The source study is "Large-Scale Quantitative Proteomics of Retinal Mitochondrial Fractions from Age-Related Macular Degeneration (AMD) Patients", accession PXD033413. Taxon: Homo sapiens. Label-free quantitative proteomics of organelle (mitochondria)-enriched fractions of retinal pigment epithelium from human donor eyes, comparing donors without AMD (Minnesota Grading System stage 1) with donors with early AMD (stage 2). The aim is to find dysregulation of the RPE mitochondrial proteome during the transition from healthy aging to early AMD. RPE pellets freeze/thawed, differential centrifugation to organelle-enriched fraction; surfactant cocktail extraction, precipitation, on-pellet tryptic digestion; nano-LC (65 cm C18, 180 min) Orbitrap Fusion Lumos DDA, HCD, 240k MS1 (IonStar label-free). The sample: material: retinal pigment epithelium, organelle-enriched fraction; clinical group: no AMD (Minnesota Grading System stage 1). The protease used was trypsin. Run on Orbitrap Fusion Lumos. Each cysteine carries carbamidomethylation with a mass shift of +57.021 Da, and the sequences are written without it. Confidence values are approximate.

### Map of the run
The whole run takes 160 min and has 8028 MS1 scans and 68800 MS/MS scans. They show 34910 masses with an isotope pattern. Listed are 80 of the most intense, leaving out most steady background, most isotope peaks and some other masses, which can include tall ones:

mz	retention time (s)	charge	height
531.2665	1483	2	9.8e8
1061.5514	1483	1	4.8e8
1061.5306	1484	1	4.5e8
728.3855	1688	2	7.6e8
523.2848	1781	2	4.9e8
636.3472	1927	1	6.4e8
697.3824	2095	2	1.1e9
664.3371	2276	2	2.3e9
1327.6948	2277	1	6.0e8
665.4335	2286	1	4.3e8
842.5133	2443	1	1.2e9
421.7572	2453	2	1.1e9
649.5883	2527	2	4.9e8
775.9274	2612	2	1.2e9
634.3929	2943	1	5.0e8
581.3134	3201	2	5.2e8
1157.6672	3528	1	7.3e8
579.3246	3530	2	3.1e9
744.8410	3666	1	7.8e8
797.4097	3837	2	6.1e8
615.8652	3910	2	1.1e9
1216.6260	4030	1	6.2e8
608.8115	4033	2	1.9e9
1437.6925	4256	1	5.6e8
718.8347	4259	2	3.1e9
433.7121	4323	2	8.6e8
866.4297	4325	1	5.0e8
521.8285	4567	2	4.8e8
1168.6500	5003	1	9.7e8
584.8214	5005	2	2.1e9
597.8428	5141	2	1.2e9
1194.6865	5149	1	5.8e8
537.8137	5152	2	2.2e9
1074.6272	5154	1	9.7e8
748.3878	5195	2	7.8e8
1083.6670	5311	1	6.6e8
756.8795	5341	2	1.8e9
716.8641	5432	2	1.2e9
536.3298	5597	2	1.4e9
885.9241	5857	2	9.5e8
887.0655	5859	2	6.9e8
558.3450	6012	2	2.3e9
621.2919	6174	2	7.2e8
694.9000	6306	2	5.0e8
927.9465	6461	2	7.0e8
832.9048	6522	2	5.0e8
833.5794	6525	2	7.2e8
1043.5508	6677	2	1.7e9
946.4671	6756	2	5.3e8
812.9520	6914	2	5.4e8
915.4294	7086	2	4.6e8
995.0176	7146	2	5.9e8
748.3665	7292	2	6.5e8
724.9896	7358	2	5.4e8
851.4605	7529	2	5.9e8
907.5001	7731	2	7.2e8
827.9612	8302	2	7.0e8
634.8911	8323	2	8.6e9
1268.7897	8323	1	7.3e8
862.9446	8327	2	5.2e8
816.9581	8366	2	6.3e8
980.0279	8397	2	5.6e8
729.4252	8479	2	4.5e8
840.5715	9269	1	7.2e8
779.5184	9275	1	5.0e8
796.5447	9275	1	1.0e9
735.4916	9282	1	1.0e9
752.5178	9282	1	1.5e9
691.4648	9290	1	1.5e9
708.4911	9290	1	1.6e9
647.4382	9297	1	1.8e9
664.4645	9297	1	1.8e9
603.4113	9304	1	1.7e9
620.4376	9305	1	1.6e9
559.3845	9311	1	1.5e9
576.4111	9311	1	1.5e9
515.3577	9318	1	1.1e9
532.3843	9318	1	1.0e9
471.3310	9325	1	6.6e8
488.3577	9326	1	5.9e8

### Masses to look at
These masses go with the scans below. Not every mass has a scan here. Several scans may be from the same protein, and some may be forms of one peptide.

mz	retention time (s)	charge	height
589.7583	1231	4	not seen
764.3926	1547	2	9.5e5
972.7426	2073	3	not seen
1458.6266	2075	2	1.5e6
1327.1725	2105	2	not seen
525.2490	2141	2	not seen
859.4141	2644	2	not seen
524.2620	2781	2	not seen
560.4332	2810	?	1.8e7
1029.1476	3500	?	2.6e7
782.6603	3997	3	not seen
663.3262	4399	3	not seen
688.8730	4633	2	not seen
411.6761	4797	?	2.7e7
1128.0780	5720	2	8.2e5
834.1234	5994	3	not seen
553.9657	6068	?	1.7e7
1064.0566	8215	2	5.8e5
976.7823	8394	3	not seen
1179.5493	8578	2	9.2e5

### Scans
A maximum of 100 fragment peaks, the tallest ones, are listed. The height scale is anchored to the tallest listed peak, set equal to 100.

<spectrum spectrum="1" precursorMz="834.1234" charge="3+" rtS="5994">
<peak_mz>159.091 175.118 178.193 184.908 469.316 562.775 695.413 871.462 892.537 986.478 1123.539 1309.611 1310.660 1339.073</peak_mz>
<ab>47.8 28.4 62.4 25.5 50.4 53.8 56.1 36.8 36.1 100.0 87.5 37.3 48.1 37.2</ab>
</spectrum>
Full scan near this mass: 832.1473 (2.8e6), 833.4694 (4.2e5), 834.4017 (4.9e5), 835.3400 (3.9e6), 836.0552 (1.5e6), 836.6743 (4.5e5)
Interpreted peaks: y1 +R (175.118), y7 (871.462), y8 +D (986.478), y9 +H (1123.539), b6 (695.413)
Shortlist: {"RPIINTPVVSISVHDDEELLPR via the M+1 peak": "60%"}
From: Cadherin EGF LAG seven-pass G-type receptor 2 (CELSR2, Q9HCU4), if the peptide is right

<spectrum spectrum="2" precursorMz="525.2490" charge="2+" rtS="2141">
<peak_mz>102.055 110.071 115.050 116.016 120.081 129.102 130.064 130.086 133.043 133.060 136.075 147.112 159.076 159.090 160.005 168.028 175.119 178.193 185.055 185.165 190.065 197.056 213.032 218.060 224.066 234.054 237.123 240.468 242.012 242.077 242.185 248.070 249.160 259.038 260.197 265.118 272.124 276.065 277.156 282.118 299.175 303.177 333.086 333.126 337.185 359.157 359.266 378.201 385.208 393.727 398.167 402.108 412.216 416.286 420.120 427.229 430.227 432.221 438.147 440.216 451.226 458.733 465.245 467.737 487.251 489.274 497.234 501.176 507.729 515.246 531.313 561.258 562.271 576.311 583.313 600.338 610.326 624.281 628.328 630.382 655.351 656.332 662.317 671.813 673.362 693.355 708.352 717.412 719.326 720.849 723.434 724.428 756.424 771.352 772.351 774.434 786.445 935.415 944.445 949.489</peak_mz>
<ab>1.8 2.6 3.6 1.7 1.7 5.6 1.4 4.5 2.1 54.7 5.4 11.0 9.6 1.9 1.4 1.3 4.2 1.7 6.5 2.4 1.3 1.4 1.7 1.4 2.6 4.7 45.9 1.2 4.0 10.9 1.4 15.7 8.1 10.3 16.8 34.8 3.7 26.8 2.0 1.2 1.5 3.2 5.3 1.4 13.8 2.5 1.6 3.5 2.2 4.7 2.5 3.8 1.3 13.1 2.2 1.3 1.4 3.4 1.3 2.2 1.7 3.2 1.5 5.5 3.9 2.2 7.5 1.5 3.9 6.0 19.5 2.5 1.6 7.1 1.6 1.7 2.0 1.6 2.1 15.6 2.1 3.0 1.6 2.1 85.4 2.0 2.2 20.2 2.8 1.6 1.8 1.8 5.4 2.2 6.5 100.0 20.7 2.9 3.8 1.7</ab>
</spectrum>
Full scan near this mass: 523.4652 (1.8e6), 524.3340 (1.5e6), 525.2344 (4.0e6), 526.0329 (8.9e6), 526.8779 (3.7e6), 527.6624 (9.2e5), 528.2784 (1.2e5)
Interpreted peaks: y1 +K (147.112), y2 +I (260.197), y3 +V (359.266), y4 +G (416.286), y5 +D (531.313), y6 +V (630.382), y7 +S (717.412), y8 +G (774.434), y9++ +C (467.737), b2 +DC (276.065), b3 +G (333.086), b4 +S (420.120), y1-H2O (129.102), y1-NH3 (130.086), y2-H2O (242.185), y8-H2O (756.424), y9-H2O++ (458.733), b4-H2O (402.108), b5-H2O (501.176), a2 (248.070), int(VDG) (272.124), int(GSVD) (359.157), int(DGVI) (385.208), immonium C(cam) (133.043)
Shortlist: {"DCGSVDGVIK": "99%"}
From: NPC intracellular cholesterol transporter 2 (NPC2, P61916)

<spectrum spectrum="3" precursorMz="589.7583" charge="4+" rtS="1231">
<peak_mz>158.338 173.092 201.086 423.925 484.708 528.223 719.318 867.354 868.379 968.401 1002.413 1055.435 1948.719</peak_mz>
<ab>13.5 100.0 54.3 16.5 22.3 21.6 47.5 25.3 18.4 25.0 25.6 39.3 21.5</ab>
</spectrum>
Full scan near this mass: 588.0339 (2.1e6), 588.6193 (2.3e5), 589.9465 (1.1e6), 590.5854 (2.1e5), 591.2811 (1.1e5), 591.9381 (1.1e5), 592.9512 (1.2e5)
Interpreted peaks: y7 (867.354), y8 +T (968.401), y8++ (484.708), y9 +S (1055.435), y9++ (528.223), y19+++ (719.318), b2 +AE (201.086), a2 (173.092)
Shortlist: {"AEAEENEKETAVSTEDDSHHK": "60%"}
From: SPARC-like protein 1 (SPARCL1, Q14515), if the peptide is right

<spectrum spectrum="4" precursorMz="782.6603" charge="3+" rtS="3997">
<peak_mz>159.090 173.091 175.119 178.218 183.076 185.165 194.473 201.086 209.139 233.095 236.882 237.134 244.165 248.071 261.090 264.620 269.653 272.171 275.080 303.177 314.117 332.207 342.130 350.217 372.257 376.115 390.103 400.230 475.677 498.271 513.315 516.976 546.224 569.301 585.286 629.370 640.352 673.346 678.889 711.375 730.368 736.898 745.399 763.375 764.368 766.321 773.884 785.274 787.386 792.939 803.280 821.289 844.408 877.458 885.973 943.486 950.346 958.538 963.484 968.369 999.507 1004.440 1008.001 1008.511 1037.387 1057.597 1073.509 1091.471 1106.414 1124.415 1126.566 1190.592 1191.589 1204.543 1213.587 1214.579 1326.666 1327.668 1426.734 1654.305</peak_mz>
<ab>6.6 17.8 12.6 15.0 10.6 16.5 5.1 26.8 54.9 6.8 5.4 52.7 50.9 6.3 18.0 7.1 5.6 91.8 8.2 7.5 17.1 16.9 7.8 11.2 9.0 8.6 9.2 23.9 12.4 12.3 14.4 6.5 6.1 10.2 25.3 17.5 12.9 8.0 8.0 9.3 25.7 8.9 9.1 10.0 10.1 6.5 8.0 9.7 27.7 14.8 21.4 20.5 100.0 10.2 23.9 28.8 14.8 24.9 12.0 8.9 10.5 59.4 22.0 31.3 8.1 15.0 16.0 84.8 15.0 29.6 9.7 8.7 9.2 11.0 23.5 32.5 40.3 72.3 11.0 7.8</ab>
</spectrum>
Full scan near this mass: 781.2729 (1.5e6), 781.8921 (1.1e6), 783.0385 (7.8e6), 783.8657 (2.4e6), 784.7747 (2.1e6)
Interpreted peaks: y1 +R (175.119), y2 +P (272.171), y3 +Q (400.230), y4 +L (513.315), y5 +C (673.346), y6 +G (730.368), y7 +G (787.386), y8 +G (844.408), y9 +C (1004.440), y10 +S (1091.471), y11 +L (1204.543), b8 (821.289), b9 +F (968.369), b8-H2O (803.280), b9-H2O (950.346), b10-H2O (1037.387), b11-H2O (1124.415), int(CGG) (275.080)
Shortlist: {"TGSCCGPTFSSLSCGGGCLQPR": "99%"}
Looks chimeric with: HVISYSLSPFEQR (2+, m/z 781.90): b2 (237.134), y2 (303.177), b3 (350.217), y6 (763.375), y8 (963.484), y10 (1213.587), y11 (1326.666)

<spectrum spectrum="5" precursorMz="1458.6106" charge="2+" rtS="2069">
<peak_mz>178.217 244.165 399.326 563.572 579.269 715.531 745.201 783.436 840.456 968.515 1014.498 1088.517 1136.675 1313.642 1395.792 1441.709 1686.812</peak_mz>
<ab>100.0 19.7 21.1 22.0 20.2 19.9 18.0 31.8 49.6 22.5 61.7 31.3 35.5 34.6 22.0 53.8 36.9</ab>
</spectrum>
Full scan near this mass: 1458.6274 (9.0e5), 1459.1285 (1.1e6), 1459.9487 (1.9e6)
Interpreted peaks: y2 +PK (244.165), y9 (783.436), y10 +G (840.456), y12 +GA (968.515), y16 (1313.642), y18 +GA (1441.709), y21 +SSA (1686.812)
Shortlist: {"YGSDDECSSASASSAGAGSNSGAGPGGALGSPK": "60%"}
From: Transmembrane and coiled-coil domains protein 2 (TMCC2, O75069), if the peptide is right

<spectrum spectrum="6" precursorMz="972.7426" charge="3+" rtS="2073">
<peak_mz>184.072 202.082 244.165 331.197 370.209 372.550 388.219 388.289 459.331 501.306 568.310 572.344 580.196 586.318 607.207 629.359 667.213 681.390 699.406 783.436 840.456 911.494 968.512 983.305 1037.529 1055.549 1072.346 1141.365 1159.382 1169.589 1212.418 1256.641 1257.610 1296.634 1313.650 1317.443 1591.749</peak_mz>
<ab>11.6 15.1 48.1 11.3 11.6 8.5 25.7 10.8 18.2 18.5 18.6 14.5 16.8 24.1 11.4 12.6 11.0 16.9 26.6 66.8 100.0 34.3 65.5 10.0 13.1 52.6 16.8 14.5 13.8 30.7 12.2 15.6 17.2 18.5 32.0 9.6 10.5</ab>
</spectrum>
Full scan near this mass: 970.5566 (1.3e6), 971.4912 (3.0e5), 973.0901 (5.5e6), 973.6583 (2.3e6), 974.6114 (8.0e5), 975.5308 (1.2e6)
Interpreted peaks: y2 +PK (244.165), y3 +S (331.197), y4 +G (388.219), y5 +L (501.306), y6 +A (572.344), y7 +G (629.359), y9 +PG (783.436), y10 +G (840.456), y11 +A (911.494), y12 +G (968.512), y13 +S (1055.549), y14 +N (1169.589), y15 +S (1256.641), y16 +G (1313.650), b6 (667.213), b10 (1072.346), b11 +S (1159.382), b13 +AS (1317.443), y4-H2O (370.209), y13-H2O (1037.529), y16-NH3 (1296.634), b9-H2O (983.305), b11-H2O (1141.365), b12-H2O (1212.418), int(SN-H2O) (184.072), int(SN) (202.082)
Shortlist: {"YGSDDECSSASASSAGAGSNSGAGPGGALGSPK": "99%"}
From: Transmembrane and coiled-coil domains protein 2 (TMCC2, O75069)

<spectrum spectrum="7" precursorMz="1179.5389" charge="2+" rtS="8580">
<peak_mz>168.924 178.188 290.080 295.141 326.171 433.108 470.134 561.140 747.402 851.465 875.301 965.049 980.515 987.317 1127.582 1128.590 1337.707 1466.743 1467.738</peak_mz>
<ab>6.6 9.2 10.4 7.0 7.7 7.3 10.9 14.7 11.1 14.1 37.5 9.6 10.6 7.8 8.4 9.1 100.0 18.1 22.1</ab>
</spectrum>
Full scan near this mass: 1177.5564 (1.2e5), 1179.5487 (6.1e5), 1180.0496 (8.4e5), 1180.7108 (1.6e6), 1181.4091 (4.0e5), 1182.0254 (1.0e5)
Interpreted peaks: y7 (851.465), y8 +E (980.515), y9 +F (1127.582), y11 +PL (1337.707), y12 +E (1466.743), b2 +EC (290.080), b4-NH3 (561.140), b7-NH3 (875.301), y9 iso1 (1128.590), y12 iso1 (1467.738)
Shortlist: {"ECCQSNLEPLFEGYIETLR": "25%"}
From: Keratin, type II cuticular Hb6 (KRT86, O43790) (or a close relative), a common contaminant, if the peptide is right

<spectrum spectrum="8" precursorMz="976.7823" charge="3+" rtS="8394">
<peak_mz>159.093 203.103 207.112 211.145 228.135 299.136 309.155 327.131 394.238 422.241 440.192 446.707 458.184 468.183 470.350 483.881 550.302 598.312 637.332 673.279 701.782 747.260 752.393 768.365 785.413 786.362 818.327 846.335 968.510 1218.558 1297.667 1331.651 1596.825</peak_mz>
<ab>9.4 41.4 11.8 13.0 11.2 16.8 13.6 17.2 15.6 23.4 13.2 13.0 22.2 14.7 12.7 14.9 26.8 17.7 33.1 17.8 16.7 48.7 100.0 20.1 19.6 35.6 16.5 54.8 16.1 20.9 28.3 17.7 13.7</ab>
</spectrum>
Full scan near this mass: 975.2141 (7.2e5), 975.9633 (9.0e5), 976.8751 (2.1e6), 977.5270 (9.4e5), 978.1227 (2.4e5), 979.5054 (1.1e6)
Interpreted peaks: y2 +SP (203.103), y8 (752.393), y13 (1297.667), b8 (673.279), b9 +L (786.362), y7-H2O (637.332), int(PGPG) (309.155), int(PGPGL) (422.241), int(PGPGLQ) (550.302)
Shortlist: {"ATEGGGEALPSGSECEVPLMGFPGPGLQSP": "60%"}
From: Vasorin (VASN, Q6EMK4), if the peptide is right

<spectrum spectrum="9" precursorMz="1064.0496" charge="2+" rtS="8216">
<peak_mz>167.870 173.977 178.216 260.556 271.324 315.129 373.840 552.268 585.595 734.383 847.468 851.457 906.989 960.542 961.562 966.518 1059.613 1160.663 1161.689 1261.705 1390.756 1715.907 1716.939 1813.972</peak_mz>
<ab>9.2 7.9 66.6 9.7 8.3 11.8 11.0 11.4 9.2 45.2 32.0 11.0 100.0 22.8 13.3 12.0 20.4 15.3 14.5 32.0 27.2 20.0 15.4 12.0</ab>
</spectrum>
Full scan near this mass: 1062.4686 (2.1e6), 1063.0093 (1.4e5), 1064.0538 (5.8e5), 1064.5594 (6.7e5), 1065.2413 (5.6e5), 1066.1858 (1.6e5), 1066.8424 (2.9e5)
Interpreted peaks: y6 (734.383), y7 +L (847.468), y8 +I (960.542), y9 +V (1059.613), y10 +T (1160.663), y11 +T (1261.705), y12 +E (1390.756), y15 +PDL (1715.907), y16++ +P (906.989), b3 +GEQ (315.129), int(PPDLE) (552.268)
Shortlist: {"GEQPPDLETTVILPESVFR": "99%"}
From: Cadherin EGF LAG seven-pass G-type receptor 2 (CELSR2, Q9HCU4)

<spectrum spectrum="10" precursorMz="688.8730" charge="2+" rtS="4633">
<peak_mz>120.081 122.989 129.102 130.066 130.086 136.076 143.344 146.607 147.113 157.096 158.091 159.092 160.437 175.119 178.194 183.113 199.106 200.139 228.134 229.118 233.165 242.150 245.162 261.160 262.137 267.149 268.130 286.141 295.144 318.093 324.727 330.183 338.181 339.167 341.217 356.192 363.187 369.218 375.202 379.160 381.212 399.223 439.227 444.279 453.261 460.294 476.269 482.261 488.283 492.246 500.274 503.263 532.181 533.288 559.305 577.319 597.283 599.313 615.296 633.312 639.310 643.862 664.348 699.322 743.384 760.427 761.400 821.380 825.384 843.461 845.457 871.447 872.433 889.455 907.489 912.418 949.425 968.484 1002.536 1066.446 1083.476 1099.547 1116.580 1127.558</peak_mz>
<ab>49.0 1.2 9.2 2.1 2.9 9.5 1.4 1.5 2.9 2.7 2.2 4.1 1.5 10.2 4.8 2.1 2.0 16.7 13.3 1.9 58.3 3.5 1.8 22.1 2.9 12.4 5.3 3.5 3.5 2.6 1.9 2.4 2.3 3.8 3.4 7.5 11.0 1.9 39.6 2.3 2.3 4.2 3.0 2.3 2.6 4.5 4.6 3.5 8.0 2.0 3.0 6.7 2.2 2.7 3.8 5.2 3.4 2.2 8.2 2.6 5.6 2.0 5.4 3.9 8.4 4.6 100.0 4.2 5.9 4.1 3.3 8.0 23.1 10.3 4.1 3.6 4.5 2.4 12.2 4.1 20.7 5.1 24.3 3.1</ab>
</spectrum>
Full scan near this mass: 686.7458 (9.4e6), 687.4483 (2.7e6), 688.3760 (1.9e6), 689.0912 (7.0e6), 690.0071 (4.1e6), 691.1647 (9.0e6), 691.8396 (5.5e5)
Interpreted peaks: y1 +K (147.113), y2 +D (262.137), y3 +T (363.187), y4 +L (476.269), y5 +T (577.319), y6 +S (664.348), y7 +P (761.400), y7++ (381.212), y8 +Q (889.455), y9 +L (1002.536), y10 +N (1116.580), b2 +FI (261.160), b3 +N (375.202), b4 +L (488.283), y1-H2O (129.102), y1-NH3 (130.086), y5-H2O (559.305), y7-H2O (743.384), y8-H2O (871.447), y8-NH3 (872.433), y10-NH3 (1099.547), b5-NH3 (599.313), a2 (233.165), int(IN-CO) (200.139), int(IN) (228.134), int(LQ) (242.150), int(INL) (341.217), int(NLQ) (356.192), int(PSTL) (399.223), int(PSTLTD) (615.296), immonium F (120.081)
Shortlist: {"FINLQPSTLTDK": "99%"}
From: Outer mitochondrial transmembrane helix translocase (ATAD1, Q8NBU5)

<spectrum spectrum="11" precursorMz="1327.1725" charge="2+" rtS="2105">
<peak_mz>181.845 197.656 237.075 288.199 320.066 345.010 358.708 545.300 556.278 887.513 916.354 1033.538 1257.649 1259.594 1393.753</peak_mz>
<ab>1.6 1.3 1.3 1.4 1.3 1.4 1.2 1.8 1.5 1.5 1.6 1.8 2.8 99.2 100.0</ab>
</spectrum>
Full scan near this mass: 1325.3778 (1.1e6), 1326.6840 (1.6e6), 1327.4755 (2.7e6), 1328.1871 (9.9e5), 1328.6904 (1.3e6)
Interpreted peaks: y2 +IR (288.199), b11 (1259.594)
Shortlist: {"EMVTQAQQEITVQQLMAHLDAIR": "60%"}
From: Coiled-coil domain-containing protein 90B, mitochondrial (CCDC90B, Q9GZT6), if the peptide is right

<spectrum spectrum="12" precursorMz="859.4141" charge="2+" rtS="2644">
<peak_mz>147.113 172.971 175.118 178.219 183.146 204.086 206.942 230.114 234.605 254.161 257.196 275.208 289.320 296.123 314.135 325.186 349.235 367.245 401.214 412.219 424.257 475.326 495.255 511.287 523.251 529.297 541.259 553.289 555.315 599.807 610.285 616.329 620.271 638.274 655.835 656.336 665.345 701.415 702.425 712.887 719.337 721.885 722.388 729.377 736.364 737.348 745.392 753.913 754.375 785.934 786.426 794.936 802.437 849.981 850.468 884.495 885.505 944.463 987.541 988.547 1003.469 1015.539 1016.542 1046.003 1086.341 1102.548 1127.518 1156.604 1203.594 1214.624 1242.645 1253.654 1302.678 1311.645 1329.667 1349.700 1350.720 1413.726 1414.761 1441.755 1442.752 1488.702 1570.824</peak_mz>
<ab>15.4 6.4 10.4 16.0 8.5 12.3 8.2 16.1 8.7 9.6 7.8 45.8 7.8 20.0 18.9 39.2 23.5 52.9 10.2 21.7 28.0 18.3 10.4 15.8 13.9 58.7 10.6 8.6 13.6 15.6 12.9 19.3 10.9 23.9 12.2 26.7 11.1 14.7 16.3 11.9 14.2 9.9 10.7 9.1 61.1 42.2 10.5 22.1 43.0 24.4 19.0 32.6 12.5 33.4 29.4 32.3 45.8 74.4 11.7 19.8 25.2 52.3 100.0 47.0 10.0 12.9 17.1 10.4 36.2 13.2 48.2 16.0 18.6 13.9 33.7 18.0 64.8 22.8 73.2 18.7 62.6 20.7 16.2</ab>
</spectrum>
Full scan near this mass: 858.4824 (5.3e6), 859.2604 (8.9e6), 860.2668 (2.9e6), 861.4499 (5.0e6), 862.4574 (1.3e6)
Interpreted peaks: y1 +R (175.118), y3 +PE (401.214), y7 (745.392), y9 +EE (1003.469), y10 +V (1102.548), y11 +T (1203.594), y12 +V (1302.678), y14 +GE (1488.702), b2 +TQ (230.114), y14-NH3++ (736.364)
Shortlist: {"TQGEVTVEEGSLSPER": "90%"}
From: FYN-binding protein 2 (FYB2, Q5VWT5)
Looks chimeric with: LPRPPPPEMPESLKK (2+, m/z 858.48): y1 (147.113), y2 (275.208), b3 (367.245), y4 (475.326), y6 (701.415), b8 (884.495), b9 (1015.539), b13 (1441.755)

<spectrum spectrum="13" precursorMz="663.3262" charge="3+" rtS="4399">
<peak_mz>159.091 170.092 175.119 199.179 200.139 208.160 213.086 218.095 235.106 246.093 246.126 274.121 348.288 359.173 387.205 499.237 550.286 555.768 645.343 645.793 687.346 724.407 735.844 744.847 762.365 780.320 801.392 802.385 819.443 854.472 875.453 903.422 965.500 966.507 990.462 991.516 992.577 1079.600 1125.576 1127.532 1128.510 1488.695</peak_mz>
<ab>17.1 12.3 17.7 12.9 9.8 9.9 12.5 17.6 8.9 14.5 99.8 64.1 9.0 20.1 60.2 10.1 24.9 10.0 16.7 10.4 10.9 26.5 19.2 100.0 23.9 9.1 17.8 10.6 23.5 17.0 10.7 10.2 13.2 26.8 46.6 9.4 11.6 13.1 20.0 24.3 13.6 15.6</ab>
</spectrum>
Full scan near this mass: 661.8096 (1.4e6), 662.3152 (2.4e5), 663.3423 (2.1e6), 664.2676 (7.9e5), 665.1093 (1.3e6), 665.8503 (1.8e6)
Interpreted peaks: y1 +R (175.119), y5 (687.346), y6 +D (802.385), y7 +T (903.422), y8 +S (990.462), y9 +H (1127.532), y10++ +Y (645.793), y12 +PT (1488.695), y12++ (744.847), y13++ +I (801.392), b2 +CL (274.121), b3 +L (387.205), y12-H2O++ (735.844), a2 (246.126)
Shortlist: {"CLLIPTYHSTDFEVHR": "99%"}
From: Dolichyl pyrophosphate Glc1Man9GlcNAc2 alpha-1,3-glucosyltransferase (ALG8, Q9BVK2)

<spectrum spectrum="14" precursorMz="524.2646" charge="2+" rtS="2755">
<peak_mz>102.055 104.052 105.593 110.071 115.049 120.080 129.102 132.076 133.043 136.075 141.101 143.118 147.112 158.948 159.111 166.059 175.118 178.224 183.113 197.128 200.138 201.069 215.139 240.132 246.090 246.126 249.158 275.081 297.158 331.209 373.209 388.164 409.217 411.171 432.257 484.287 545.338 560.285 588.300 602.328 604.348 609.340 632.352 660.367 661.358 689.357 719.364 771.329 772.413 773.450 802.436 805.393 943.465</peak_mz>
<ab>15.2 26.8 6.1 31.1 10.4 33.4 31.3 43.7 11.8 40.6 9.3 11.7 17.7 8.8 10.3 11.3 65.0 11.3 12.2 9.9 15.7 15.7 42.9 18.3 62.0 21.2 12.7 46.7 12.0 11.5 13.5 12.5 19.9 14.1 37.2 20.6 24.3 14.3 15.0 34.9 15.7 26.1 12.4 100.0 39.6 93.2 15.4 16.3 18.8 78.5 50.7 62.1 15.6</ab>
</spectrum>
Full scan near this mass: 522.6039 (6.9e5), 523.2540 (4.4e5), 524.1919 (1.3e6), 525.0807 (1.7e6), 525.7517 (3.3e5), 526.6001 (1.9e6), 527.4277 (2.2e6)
Interpreted peaks: y1 +R (175.118), y3 +GV (331.209), y4 +T (432.257), y5 +I (545.338), y6 +D (660.367), y7 +I (773.450), b2 +NC (275.081), b3 +I (388.164), immonium C(cam) (133.043)
Shortlist: {"NCIDITGVR": "99%"}
From: Vesicular integral-membrane protein VIP36 (LMAN2, Q12907)

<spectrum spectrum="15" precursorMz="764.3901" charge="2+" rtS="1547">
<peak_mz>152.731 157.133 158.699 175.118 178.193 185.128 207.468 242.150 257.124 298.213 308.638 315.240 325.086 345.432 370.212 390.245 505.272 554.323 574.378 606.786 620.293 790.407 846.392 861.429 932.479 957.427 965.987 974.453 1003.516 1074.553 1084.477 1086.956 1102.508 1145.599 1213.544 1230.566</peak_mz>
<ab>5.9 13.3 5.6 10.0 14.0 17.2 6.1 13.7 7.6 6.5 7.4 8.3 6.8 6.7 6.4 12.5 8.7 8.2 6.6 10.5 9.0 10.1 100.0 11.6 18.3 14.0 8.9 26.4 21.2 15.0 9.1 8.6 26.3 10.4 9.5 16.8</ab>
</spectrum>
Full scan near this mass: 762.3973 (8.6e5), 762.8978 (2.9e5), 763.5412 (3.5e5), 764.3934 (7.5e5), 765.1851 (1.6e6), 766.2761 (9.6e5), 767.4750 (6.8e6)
Interpreted peaks: y1 +R (175.118), y3 +SK (390.245), y4 +D (505.272), y5 +D (620.293), y7 +PE (846.392), y8 +Q (974.453), y9 +Q (1102.508), y10 +Q (1230.566), b2 +AL (185.128), b3 +L (298.213), b5 +QQ (554.323), y8-NH3 (957.427), y10-NH3 (1213.544), y10-H2O++ (606.786), a2 (157.133), int(LQ) (242.150), int(QQ) (257.124)
Shortlist: {"ALLQQQPEDDSKR": "99%"}
From: Signal recognition particle subunit SRP68 (SRP68, Q9UHB9)

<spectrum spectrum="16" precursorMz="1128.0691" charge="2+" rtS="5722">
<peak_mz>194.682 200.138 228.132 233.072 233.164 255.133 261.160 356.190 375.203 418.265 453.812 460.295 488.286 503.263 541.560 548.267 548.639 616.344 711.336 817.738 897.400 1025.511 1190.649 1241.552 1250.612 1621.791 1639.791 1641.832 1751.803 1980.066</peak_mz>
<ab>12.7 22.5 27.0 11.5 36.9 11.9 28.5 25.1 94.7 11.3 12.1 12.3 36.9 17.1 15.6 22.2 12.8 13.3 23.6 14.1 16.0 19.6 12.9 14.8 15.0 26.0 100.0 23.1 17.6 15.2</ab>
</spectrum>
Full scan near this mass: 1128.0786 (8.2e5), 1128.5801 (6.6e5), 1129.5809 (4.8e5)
Against scan 10, the neutral mass is about 878.39 Da heavier. Shared peaks include that scan's b2, b3 and b4. Shifted by that mass: that scan's y1 to 1025.511 (y8 here), y7 to 1639.791 (y14 here).
Interpreted peaks: y5 (548.267), y6 +Y (711.336), y7 +W (897.400), y8 +K (1025.511), y14 (1639.791), b2 +FI (261.160), b3 +N (375.203), b4 +L (488.286), b5 +Q (616.344), y14-H2O (1621.791), a2 (233.164), a4 (460.295), int(NLQ) (356.190)
Shortlist: {"FINLQPSTLTDKWYGESQK": "90%"}
From: Outer mitochondrial transmembrane helix translocase (ATAD1, Q8NBU5)

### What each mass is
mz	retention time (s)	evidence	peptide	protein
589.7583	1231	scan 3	AEAEENEKETAVSTEDDSHHK (uncertain)	SPARCL1, if the peptide is right
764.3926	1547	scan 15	ALLQQQPEDDSKR	SRP68
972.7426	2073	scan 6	YGSDDECSSASASSAGAGSNSGAGPGGALGSPK	TMCC2
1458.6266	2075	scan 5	YGSDDECSSASASSAGAGSNSGAGPGGALGSPK (uncertain)	TMCC2, if the peptide is right
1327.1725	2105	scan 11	EMVTQAQQEITVQQLMAHLDAIR (uncertain)	CCDC90B, if the peptide is right
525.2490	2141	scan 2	DCGSVDGVIK	NPC2
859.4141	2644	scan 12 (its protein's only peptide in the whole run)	TQGEVTVEEGSLSPER	FYB2 (rests on one peptide)
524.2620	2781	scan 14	NCIDITGVR	LMAN2
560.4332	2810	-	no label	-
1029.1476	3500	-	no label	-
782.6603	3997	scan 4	TGSCCGPTFSSLSCGGGCLQPR	-
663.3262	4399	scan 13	CLLIPTYHSTDFEVHR	ALG8
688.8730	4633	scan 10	FINLQPSTLTDK	ATAD1
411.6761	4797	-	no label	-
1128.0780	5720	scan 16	FINLQPSTLTDKWYGESQK	ATAD1
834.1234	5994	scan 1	RPIINTPVVSISVHDDEELLPR via the M+1 peak (uncertain)	CELSR2, if the peptide is right
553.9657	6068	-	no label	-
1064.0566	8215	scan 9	GEQPPDLETTVILPESVFR	CELSR2
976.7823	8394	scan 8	ATEGGGEALPSGSECEVPLMGFPGPGLQSP (uncertain)	VASN, if the peptide is right
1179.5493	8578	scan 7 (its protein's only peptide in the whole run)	ECCQSNLEPLFEGYIETLR (only a guess)	KRT86 (or a close relative), a contaminant, if the peptide is right (rests on one peptide)

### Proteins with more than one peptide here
- Scans 10 and 16: 2 peptides of Outer mitochondrial transmembrane helix translocase (ATAD1, Q8NBU5). These scans cover residues 154-172 of its 361 residues.